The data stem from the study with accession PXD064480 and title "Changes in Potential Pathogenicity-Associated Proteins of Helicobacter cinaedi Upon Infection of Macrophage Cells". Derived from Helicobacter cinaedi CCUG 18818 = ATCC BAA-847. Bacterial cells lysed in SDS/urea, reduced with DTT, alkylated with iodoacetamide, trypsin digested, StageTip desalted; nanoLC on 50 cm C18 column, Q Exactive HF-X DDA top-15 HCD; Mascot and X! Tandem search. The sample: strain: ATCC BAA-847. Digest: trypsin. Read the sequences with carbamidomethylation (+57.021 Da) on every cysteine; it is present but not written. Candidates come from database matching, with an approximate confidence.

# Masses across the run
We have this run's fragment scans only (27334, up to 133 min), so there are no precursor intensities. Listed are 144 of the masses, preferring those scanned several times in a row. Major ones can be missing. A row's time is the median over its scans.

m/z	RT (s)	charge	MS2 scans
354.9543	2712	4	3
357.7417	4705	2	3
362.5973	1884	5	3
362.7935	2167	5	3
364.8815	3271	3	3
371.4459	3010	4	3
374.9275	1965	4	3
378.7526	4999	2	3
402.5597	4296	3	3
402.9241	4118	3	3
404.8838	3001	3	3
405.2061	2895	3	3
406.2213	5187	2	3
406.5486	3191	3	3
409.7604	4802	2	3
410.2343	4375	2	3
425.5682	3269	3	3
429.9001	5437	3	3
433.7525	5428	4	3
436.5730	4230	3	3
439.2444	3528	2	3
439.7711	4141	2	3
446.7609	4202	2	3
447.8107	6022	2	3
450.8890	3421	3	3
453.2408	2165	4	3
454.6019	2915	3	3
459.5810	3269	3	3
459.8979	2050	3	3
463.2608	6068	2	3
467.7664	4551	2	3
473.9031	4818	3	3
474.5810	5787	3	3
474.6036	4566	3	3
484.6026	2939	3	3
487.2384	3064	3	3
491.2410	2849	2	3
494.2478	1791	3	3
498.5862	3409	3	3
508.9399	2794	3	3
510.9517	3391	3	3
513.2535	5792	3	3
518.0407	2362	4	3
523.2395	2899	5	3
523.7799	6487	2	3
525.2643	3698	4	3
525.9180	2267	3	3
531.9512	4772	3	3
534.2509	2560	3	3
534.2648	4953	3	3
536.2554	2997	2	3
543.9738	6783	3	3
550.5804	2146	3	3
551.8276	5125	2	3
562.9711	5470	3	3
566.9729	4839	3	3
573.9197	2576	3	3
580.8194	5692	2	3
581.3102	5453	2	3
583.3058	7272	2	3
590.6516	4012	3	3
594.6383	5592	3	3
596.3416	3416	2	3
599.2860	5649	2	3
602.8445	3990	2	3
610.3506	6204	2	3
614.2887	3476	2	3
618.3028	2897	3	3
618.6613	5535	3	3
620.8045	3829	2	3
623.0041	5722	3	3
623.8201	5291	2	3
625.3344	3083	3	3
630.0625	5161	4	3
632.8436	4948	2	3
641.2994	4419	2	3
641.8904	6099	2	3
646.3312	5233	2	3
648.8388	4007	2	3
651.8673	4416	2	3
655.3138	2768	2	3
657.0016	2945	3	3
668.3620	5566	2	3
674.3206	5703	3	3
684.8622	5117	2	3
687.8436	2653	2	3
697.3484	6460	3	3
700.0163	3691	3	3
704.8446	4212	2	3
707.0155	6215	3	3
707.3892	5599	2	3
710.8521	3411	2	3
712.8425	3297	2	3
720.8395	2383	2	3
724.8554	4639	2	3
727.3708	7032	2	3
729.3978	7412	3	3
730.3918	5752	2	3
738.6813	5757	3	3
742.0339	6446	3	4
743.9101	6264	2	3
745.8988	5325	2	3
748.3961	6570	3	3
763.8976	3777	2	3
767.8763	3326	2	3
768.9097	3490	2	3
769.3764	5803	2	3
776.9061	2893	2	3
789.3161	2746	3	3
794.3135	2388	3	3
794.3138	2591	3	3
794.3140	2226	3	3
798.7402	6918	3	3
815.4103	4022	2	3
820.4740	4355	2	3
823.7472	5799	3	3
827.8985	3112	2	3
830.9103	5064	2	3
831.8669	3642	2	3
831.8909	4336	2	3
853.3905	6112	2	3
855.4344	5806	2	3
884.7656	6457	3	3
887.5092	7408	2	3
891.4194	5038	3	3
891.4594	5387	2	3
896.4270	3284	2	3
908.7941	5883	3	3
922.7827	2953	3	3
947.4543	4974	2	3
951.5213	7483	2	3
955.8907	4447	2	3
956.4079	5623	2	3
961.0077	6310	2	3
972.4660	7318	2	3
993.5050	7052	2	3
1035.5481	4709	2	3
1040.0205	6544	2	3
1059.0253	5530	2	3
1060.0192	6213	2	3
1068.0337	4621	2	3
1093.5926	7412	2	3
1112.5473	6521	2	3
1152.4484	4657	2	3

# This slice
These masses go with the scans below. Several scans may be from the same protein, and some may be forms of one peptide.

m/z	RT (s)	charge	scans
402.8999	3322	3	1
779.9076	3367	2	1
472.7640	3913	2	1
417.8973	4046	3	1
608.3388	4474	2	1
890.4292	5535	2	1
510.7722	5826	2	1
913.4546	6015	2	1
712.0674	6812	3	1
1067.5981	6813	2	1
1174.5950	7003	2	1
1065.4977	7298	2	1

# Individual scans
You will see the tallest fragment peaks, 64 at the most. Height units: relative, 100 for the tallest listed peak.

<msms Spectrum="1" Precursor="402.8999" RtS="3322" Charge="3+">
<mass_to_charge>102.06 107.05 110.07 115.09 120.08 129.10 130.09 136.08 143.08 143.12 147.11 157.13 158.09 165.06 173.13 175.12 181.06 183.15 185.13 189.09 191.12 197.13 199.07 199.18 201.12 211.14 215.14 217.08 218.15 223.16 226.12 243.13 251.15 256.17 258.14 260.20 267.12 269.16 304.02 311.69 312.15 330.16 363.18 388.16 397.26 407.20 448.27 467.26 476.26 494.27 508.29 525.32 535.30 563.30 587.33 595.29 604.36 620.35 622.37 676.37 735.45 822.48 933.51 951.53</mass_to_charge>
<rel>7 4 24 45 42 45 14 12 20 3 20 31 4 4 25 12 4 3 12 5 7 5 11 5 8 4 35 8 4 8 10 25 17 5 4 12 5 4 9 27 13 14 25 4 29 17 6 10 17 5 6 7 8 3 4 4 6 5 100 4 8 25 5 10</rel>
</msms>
Proposed sequence: AALESLPQHLK
Estimated confidence: high
Not ruled out: n/a
Source protein: Glycosyltransferase, group 1 family protein (HCCG_00993, A0ABN0BA06)
Identified fragments: 147.11 y1+, 260.20 y2+, 397.26 y3+, 525.32 y4+, 622.37 y5+, 311.69 y5++, 735.45 y6+, 822.48 y7+, 951.53 y8+, 476.26 y8++, 143.08 b2+, 256.17 b3+, 129.10 y1-H2O+, 130.09 y1-NH3+, 508.29 y4-NH3+, 467.26 y8-H2O++, 115.09 a2+, 157.13 internal AL-CO, 173.13 internal SL-CO, 183.15 internal LP-CO, 185.13 internal AL, 189.09 internal ES-CO, 199.07 internal ES-H2O, 201.12 internal SL, 211.14 internal LP, 215.14 internal LE-CO, 217.08 internal ES, 223.16 internal HL-CO, 226.12 internal PQ, 243.13 internal LE, 251.15 internal HL, 312.15 internal LES-H2O, 330.16 internal LES, 363.18 internal PQH, 102.06 imm E, 110.07 imm H

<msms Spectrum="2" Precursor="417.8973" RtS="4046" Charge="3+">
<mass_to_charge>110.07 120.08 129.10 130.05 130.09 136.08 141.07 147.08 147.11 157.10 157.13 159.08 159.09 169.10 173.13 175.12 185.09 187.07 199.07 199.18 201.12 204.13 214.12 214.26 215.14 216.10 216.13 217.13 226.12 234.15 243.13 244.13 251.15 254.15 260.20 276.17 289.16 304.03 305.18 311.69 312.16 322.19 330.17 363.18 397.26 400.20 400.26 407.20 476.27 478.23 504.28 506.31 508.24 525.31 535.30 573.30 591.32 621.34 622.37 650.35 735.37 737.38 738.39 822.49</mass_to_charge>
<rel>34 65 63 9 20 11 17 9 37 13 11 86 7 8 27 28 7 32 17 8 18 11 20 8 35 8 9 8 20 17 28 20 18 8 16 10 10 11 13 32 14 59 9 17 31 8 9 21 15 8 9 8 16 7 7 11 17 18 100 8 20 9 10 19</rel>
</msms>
Proposed sequence: DALESLPQHLK via the M+1 peak
Estimated confidence: high
Not ruled out: n/a
Source protein: Glycosyltransferase, group 1 family protein (HCCG_00993, A0ABN0BA06)
Identified fragments: 147.11 y1+, 260.20 y2+, 397.26 y3+, 525.31 y4+, 622.37 y5+, 311.69 y5++, 822.49 y7+, 476.27 y8++, 187.07 b2+, 129.10 y1-H2O+, 130.09 y1-NH3+, 159.08 a2+, 312.16 internal LES-H2O, 330.17 internal LES, 363.18 internal PQH, 110.07 imm H

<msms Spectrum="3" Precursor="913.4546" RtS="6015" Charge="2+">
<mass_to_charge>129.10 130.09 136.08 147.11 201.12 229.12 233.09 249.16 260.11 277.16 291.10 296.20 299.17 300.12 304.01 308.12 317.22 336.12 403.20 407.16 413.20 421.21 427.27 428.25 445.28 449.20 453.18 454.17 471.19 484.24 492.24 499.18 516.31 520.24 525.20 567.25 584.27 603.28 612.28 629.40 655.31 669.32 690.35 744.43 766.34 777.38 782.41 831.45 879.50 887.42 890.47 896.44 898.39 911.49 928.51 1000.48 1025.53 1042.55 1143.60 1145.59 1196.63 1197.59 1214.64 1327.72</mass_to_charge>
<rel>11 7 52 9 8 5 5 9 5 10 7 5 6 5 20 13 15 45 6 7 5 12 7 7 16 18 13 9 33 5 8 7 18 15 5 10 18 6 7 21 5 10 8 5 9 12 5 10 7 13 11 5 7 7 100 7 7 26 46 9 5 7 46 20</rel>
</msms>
Proposed sequence: YN[Deamidated]GYLATNPSDLAQGIK
Estimated confidence: high
Not ruled out: n/a
Source protein: Glycosyltransferase, group 1 family protein (HCCG_00993, A0ABN0BA06)
Identified fragments: 147.11 y1+, 317.22 y3+, 445.28 y4+, 516.31 y5+, 629.40 y6+, 744.43 y7+, 831.45 y8+, 928.51 y9+, 1042.55 y10+, 1143.60 y11+, 1214.64 y12+, 1327.72 y13+, 336.12 b3+, 499.18 b4+, 898.39 b8+, 129.10 y1-H2O+, 130.09 y1-NH3+, 427.27 y4-H2O+, 428.25 y4-NH3+, 911.49 y9-NH3+, 1025.53 y10-NH3+, 1196.63 y12-H2O+, 766.34 b7-H2O+, 308.12 a3+, 471.19 a4+, 201.12 internal DL-CO, 229.12 internal DL, 249.16 internal YL-CO, 277.16 internal YL, 299.17 internal QGI, 300.12 internal PSD, 413.20 internal PSDL, 449.20 internal N[Deamidated]GYL, 484.24 internal PSDLA, 136.08 imm Y

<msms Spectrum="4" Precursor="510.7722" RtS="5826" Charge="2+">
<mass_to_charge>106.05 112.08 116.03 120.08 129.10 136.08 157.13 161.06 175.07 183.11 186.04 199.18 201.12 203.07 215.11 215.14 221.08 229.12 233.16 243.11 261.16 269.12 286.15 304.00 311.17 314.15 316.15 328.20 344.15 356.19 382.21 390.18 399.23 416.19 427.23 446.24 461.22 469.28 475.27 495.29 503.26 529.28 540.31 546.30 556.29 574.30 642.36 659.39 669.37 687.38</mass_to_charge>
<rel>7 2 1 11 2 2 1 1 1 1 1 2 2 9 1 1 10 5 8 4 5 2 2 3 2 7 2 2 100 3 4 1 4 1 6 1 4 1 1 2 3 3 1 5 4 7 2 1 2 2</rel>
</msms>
Proposed sequence: FLAGGGAIIDS
Estimated confidence: high
Not ruled out: n/a
Source protein: Glycosyltransferase, group 1 family protein (HCCG_00993, A0ABN0BA06)
Identified fragments: 106.05 y1+, 221.08 y2+, 261.16 b2+, 446.24 b5+, 503.26 b6+, 574.30 b7+, 687.38 b8+, 203.07 y2-H2O+, 316.15 y3-H2O+, 556.29 b7-H2O+, 669.37 b8-H2O+, 233.16 a2+, 475.27 a6+, 546.30 a7+, 659.39 a8+, 243.11 internal AGGG, 120.08 imm F

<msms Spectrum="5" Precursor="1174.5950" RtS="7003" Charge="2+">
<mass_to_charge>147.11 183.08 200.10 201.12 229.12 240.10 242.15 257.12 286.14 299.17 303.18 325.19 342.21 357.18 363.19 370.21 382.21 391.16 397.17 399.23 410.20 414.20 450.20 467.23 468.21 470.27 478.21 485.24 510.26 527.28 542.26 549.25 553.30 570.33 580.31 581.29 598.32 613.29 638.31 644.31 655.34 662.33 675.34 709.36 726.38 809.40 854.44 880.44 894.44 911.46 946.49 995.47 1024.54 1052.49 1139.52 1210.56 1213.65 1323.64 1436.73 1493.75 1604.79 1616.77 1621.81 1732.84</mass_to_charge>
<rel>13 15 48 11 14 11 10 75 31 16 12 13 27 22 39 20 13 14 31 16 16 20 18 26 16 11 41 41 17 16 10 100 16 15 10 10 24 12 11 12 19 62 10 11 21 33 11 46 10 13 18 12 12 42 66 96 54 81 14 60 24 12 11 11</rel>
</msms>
Proposed sequence: unidentified

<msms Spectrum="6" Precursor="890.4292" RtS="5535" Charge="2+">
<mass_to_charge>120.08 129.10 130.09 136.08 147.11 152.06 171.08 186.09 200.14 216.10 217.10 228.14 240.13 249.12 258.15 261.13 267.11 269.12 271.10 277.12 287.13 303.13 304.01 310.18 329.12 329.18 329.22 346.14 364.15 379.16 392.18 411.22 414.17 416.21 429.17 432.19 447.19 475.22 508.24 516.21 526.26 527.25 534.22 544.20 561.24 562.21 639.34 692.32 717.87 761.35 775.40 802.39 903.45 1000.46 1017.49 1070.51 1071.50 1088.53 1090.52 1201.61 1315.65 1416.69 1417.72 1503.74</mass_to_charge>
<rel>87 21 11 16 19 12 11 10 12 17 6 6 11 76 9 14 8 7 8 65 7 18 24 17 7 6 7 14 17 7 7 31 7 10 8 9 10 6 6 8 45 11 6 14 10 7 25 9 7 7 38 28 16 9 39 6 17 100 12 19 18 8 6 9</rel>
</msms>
Proposed sequence: FESTNIANTYIDTYK
Estimated confidence: high
Not ruled out: n/a
Source protein: Glycosyltransferase, group 1 family protein (HCCG_00993, A0ABN0BA06)
Identified fragments: 147.11 y1+, 310.18 y2+, 411.22 y3+, 526.26 y4+, 639.34 y5+, 802.39 y6+, 903.45 y7+, 1017.49 y8+, 1088.53 y9+, 1201.61 y10+, 1315.65 y11+, 1416.69 y12+, 1503.74 y13+, 277.12 b2+, 364.15 b3+, 692.32 b6+, 129.10 y1-H2O+, 130.09 y1-NH3+, 508.24 y4-H2O+, 1000.46 y8-NH3+, 1070.51 y9-H2O+, 1071.50 y9-NH3+, 346.14 b3-H2O+, 447.19 b4-H2O+, 561.24 b5-H2O+, 562.21 b5-NH3+, 249.12 a2+, 200.14 internal NI-CO, 216.10 internal TN, 228.14 internal NI, 269.12 internal ANT-H2O, 287.13 internal ANT, 303.13 internal STN, 329.18 internal TNI, 379.16 internal NTY, 392.18 internal YID, 416.21 internal STNI, 120.08 imm F, 136.08 imm Y

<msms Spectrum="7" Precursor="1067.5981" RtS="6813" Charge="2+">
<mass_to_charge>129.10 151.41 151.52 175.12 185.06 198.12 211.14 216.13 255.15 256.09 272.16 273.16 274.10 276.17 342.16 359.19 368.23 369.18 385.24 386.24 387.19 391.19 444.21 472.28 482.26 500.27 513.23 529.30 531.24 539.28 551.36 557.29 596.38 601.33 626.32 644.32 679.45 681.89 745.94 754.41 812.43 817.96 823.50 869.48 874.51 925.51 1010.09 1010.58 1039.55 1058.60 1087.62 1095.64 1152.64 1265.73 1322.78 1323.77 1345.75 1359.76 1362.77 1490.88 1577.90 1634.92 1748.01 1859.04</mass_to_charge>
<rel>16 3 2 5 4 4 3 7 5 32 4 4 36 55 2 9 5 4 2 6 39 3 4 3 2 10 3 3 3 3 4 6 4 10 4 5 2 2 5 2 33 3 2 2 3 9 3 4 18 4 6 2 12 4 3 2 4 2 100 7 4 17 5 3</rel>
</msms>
Proposed sequence: DSALLGSKPIINLPNPIDTR
Estimated confidence: high
Not ruled out: n/a
Source protein: Glycosyltransferase, group 1 family protein (HCCG_00993, A0ABN0BA06)
Identified fragments: 175.12 y1+, 276.17 y2+, 391.19 y3+, 601.33 y5+, 812.43 y7+, 925.51 y8+, 1039.55 y9+, 1152.64 y10+, 1265.73 y11+, 1362.77 y12+, 681.89 y12++, 1490.88 y13+, 745.94 y13++, 1577.90 y14+, 1634.92 y15+, 817.96 y15++, 1748.01 y16+, 874.51 y16++, 1010.09 y19++, 274.10 b3+, 387.19 b4+, 500.27 b5+, 557.29 b6+, 644.32 b7+, 869.48 b9+, 1095.64 b11+, 1859.04 b18+, 1345.75 y12-NH3+, 185.06 b2-H2O+, 256.09 b3-H2O+, 369.18 b4-H2O+, 482.26 b5-H2O+, 539.28 b6-H2O+, 626.32 b7-H2O+, 754.41 b8-H2O+, 359.19 a4+, 472.28 a5+, 529.30 a6+, 1058.60 precursor-H2O++, 198.12 internal SK-H2O, 211.14 internal PI, 216.13 internal SK, 255.15 internal GSK-H2O, 272.16 internal SAL, 273.16 internal GSK, 385.24 internal SALL, 386.24 internal LGSK, 551.36 internal PIINL, 1010.58 y19++ 13C

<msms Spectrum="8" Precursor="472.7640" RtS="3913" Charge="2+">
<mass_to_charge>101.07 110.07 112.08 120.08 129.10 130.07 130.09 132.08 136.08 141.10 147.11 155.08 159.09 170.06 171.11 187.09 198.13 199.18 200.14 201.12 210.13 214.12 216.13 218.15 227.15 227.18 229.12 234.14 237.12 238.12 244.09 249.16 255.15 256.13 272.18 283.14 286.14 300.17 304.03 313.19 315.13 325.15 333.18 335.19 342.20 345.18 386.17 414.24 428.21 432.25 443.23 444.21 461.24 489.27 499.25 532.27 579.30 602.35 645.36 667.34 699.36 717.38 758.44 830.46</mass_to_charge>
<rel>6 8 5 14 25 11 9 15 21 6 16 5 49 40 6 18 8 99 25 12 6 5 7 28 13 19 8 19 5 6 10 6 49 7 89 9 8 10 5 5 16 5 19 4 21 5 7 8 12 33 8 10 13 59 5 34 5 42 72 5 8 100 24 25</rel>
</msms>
Proposed sequence: WILAQDAK
Estimated confidence: high
Not ruled out: n/a
Source protein: Glycosyltransferase, group 1 family protein (HCCG_00993, A0ABN0BA06)
Identified fragments: 147.11 y1+, 218.15 y2+, 333.18 y3+, 461.24 y4+, 532.27 y5+, 645.36 y6+, 758.44 y7+, 300.17 b2+, 129.10 y1-H2O+, 130.09 y1-NH3+, 201.12 y2-NH3+, 443.23 y4-H2O+, 444.21 y4-NH3+, 272.18 a2+, 313.19 internal LAQ, 315.13 internal AQD, 386.17 internal AQDA, 428.21 internal LAQD, 101.07 imm Q, 159.09 imm W
Apparently also in the isolation window: LLDLGPTSK (2+), giving 227.18 b2+, 234.14 y2+, 335.19 y3+, 342.20 b3+, 432.25 y4+, 489.27 y5+, 602.35 y6+, 717.38 y7+, 830.46 y8+

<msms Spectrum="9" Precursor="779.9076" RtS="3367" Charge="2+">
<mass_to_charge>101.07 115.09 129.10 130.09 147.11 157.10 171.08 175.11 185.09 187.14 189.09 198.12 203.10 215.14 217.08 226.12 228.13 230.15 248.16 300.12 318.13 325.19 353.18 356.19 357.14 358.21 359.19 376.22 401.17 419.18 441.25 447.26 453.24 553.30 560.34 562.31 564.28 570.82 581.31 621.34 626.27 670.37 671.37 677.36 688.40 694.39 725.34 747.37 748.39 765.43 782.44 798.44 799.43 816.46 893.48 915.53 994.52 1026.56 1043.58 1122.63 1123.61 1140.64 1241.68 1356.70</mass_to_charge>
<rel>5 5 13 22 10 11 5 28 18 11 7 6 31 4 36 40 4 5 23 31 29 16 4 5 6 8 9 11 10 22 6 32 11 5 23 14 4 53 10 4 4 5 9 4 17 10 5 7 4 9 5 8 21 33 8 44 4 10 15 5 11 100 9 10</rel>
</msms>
Proposed sequence: TTDTPQVQQLAQTK
Estimated confidence: high
Not ruled out: n/a
Source protein: Glycosyltransferase, group 1 family protein (HCCG_00993, A0ABN0BA06)
Identified fragments: 147.11 y1+, 248.16 y2+, 376.22 y3+, 447.26 y4+, 560.34 y5+, 688.40 y6+, 816.46 y7+, 915.53 y8+, 1043.58 y9+, 1140.64 y10+, 570.82 y10++, 1241.68 y11+, 621.34 y11++, 1356.70 y12+, 203.10 b2+, 318.13 b3+, 419.18 b4+, 129.10 y1-H2O+, 130.09 y1-NH3+, 230.15 y2-H2O+, 358.21 y3-H2O+, 359.19 y3-NH3+, 671.37 y6-NH3+, 798.44 y7-H2O+, 799.43 y7-NH3+, 1026.56 y9-NH3+, 1122.63 y10-H2O+, 1123.61 y10-NH3+, 562.31 y10-NH3++, 185.09 b2-H2O+, 300.12 b3-H2O+, 401.17 b4-H2O+, 626.27 b6-H2O+, 725.34 b7-H2O+, 175.11 a2+, 189.09 internal TD-CO, 198.12 internal PQ-CO, 217.08 internal TD, 226.12 internal PQ, 228.13 internal QV, 325.19 internal PQV, 356.19 internal QVQ, 441.25 internal QQLA, 453.24 internal PQVQ, 581.31 internal PQVQQ, 694.39 internal PQVQQL, 101.07 imm Q

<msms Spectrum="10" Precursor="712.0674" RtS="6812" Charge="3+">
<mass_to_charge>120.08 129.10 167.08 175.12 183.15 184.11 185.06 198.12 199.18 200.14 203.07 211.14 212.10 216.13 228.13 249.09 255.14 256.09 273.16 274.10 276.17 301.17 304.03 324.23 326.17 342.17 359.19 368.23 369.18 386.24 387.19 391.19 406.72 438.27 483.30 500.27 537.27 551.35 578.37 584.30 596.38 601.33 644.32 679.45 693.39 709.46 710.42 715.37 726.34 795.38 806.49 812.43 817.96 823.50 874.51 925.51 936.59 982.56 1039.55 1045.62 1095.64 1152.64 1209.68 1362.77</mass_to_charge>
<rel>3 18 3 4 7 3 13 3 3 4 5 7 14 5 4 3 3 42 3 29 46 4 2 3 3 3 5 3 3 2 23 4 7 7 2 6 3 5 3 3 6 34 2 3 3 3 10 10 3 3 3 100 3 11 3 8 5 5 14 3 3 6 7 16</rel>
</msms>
The same neutral mass as scan 7, in a different charge state and at about the same time. The peaks in common include that scan's y5+, y7+, y8+, y9+, y10+, y12+, y15++ and y16++.
Proposed sequence: DSALLGSKPIINLPNPIDTR
Estimated confidence: high
Not ruled out: n/a
Source protein: Glycosyltransferase, group 1 family protein (HCCG_00993, A0ABN0BA06)
Identified fragments: 175.12 y1+, 276.17 y2+, 391.19 y3+, 601.33 y5+, 301.17 y5++, 715.37 y6+, 812.43 y7+, 406.72 y7++, 925.51 y8+, 1039.55 y9+, 1152.64 y10+, 1362.77 y12+, 817.96 y15++, 874.51 y16++, 203.07 b2+, 274.10 b3+, 387.19 b4+, 500.27 b5+, 644.32 b7+, 982.56 b10+, 1095.64 b11+, 1209.68 b12+, 710.42 b14++, 584.30 y5-NH3+, 185.06 b2-H2O+, 256.09 b3-H2O+, 369.18 b4-H2O+, 359.19 a4+, 183.15 internal PI-CO, 184.11 internal PN-CO, 198.12 internal SK-H2O, 200.14 internal IN-CO, 211.14 internal PI, 212.10 internal PN, 216.13 internal SK, 228.13 internal IN, 255.14 internal GSK-H2O, 273.16 internal GSK, 324.23 internal PII, 326.17 internal PID, 386.24 internal LGSK, 438.27 internal PIIN, 537.27 internal PNPID, 551.35 internal PIINL

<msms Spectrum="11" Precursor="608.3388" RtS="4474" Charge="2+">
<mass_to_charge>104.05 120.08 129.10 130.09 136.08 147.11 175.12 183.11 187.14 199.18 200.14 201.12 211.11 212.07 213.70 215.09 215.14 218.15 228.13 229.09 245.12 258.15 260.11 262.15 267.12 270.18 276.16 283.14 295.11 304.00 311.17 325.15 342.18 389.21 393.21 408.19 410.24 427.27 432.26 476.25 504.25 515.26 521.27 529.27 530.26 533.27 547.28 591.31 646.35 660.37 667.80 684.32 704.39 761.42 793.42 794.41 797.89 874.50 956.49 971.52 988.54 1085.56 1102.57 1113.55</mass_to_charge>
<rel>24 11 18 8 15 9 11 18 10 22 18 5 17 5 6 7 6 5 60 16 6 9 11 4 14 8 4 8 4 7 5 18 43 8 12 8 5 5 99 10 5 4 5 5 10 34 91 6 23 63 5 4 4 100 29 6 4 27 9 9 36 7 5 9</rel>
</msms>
Proposed sequence: LNNLTIN[Deamidated]GLSR
Estimated confidence: high
Not ruled out: n/a
Source protein: Glycosyltransferase, group 1 family protein (HCCG_00993, A0ABN0BA06)
Identified fragments: 175.12 y1+, 262.15 y2+, 432.26 y4+, 547.28 y5+, 660.37 y6+, 761.42 y7+, 874.50 y8+, 988.54 y9+, 228.13 b2+, 342.18 b3+, 245.12 y2-NH3+, 529.27 y5-H2O+, 530.26 y5-NH3+, 971.52 y9-NH3+, 1085.56 y10-NH3+, 211.11 b2-NH3+, 325.15 b3-NH3+, 200.14 a2+, 183.11 internal LS-H2O, 187.14 internal LT-CO, 201.12 internal LS, 215.14 internal LT, 229.09 internal NN, 258.15 internal GLS

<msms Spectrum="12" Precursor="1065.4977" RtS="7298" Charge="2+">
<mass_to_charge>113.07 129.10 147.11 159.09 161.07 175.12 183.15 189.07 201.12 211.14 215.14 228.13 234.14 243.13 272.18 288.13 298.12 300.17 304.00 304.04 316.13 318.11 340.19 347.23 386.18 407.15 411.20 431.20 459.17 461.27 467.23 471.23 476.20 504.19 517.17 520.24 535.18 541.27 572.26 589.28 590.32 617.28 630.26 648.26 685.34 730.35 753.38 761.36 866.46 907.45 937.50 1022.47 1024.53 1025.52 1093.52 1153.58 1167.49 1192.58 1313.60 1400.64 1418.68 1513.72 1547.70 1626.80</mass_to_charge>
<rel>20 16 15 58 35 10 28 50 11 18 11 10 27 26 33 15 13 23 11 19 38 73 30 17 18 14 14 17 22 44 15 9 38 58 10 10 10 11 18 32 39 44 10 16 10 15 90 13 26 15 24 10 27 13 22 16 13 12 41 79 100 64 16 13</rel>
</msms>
Proposed sequence: GMEWILSCESAIYENLSK
Estimated confidence: high
Not ruled out: n/a
Source protein: Glycosyltransferase, group 1 family protein (HCCG_00993, A0ABN0BA06)
Identified fragments: 147.11 y1+, 234.14 y2+, 347.23 y3+, 461.27 y4+, 590.32 y5+, 753.38 y6+, 866.46 y7+, 937.50 y8+, 1024.53 y9+, 1153.58 y10+, 1313.60 y11+, 1400.64 y12+, 1513.72 y13+, 1626.80 y14+, 189.07 b2+, 318.11 b3+, 504.19 b4+, 617.28 b5+, 129.10 y1-H2O+, 161.07 a2+, 476.20 a4+, 589.28 a5+, 201.12 internal LS, 228.13 internal NL, 272.18 internal WI-CO, 288.13 internal EW-CO, 298.12 internal EW-H2O, 300.17 internal WI, 316.13 internal EW, 407.15 internal YEN, 520.24 internal IYEN, 159.09 imm W
Apparently also in the isolation window: LEMPIEPEVADEVFELDR (2+), giving 175.12 y1+, 243.13 b2+, 471.23 b4+, 907.45 y7+, 1093.52 y9+, 1192.58 y10+, 1418.68 y12+

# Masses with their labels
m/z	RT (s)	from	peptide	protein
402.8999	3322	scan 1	AALESLPQHLK	Glycosyltransferase, group 1 family protein (A0ABN0BA06)
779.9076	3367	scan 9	TTDTPQVQQLAQTK	Glycosyltransferase, group 1 family protein (A0ABN0BA06)
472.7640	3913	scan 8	WILAQDAK	Glycosyltransferase, group 1 family protein (A0ABN0BA06)
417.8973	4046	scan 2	DALESLPQHLK via the M+1 peak	Glycosyltransferase, group 1 family protein (A0ABN0BA06)
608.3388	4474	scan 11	LNNLTIN[Deamidated]GLSR	Glycosyltransferase, group 1 family protein (A0ABN0BA06)
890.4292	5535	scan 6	FESTNIANTYIDTYK	Glycosyltransferase, group 1 family protein (A0ABN0BA06)
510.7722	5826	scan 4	FLAGGGAIIDS	Glycosyltransferase, group 1 family protein (A0ABN0BA06)
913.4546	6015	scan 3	YN[Deamidated]GYLATNPSDLAQGIK	Glycosyltransferase, group 1 family protein (A0ABN0BA06)
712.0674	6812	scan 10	DSALLGSKPIINLPNPIDTR	Glycosyltransferase, group 1 family protein (A0ABN0BA06)
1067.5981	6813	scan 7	DSALLGSKPIINLPNPIDTR	Glycosyltransferase, group 1 family protein (A0ABN0BA06)
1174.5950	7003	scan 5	unknown	-
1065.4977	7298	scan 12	GMEWILSCESAIYENLSK	Glycosyltransferase, group 1 family protein (A0ABN0BA06)

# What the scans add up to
- Scans 1, 2, 3, 4, 6, 7, 8, 9, 10, 11 and 12: 10 peptides of Glycosyltransferase, group 1 family protein (HCCG_00993, A0ABN0BA06). These scans cover residues 34-47, 180-190, 198-217, 260-270, 368-385, 465-475, 556-580 and 596-621 of its 621 residues.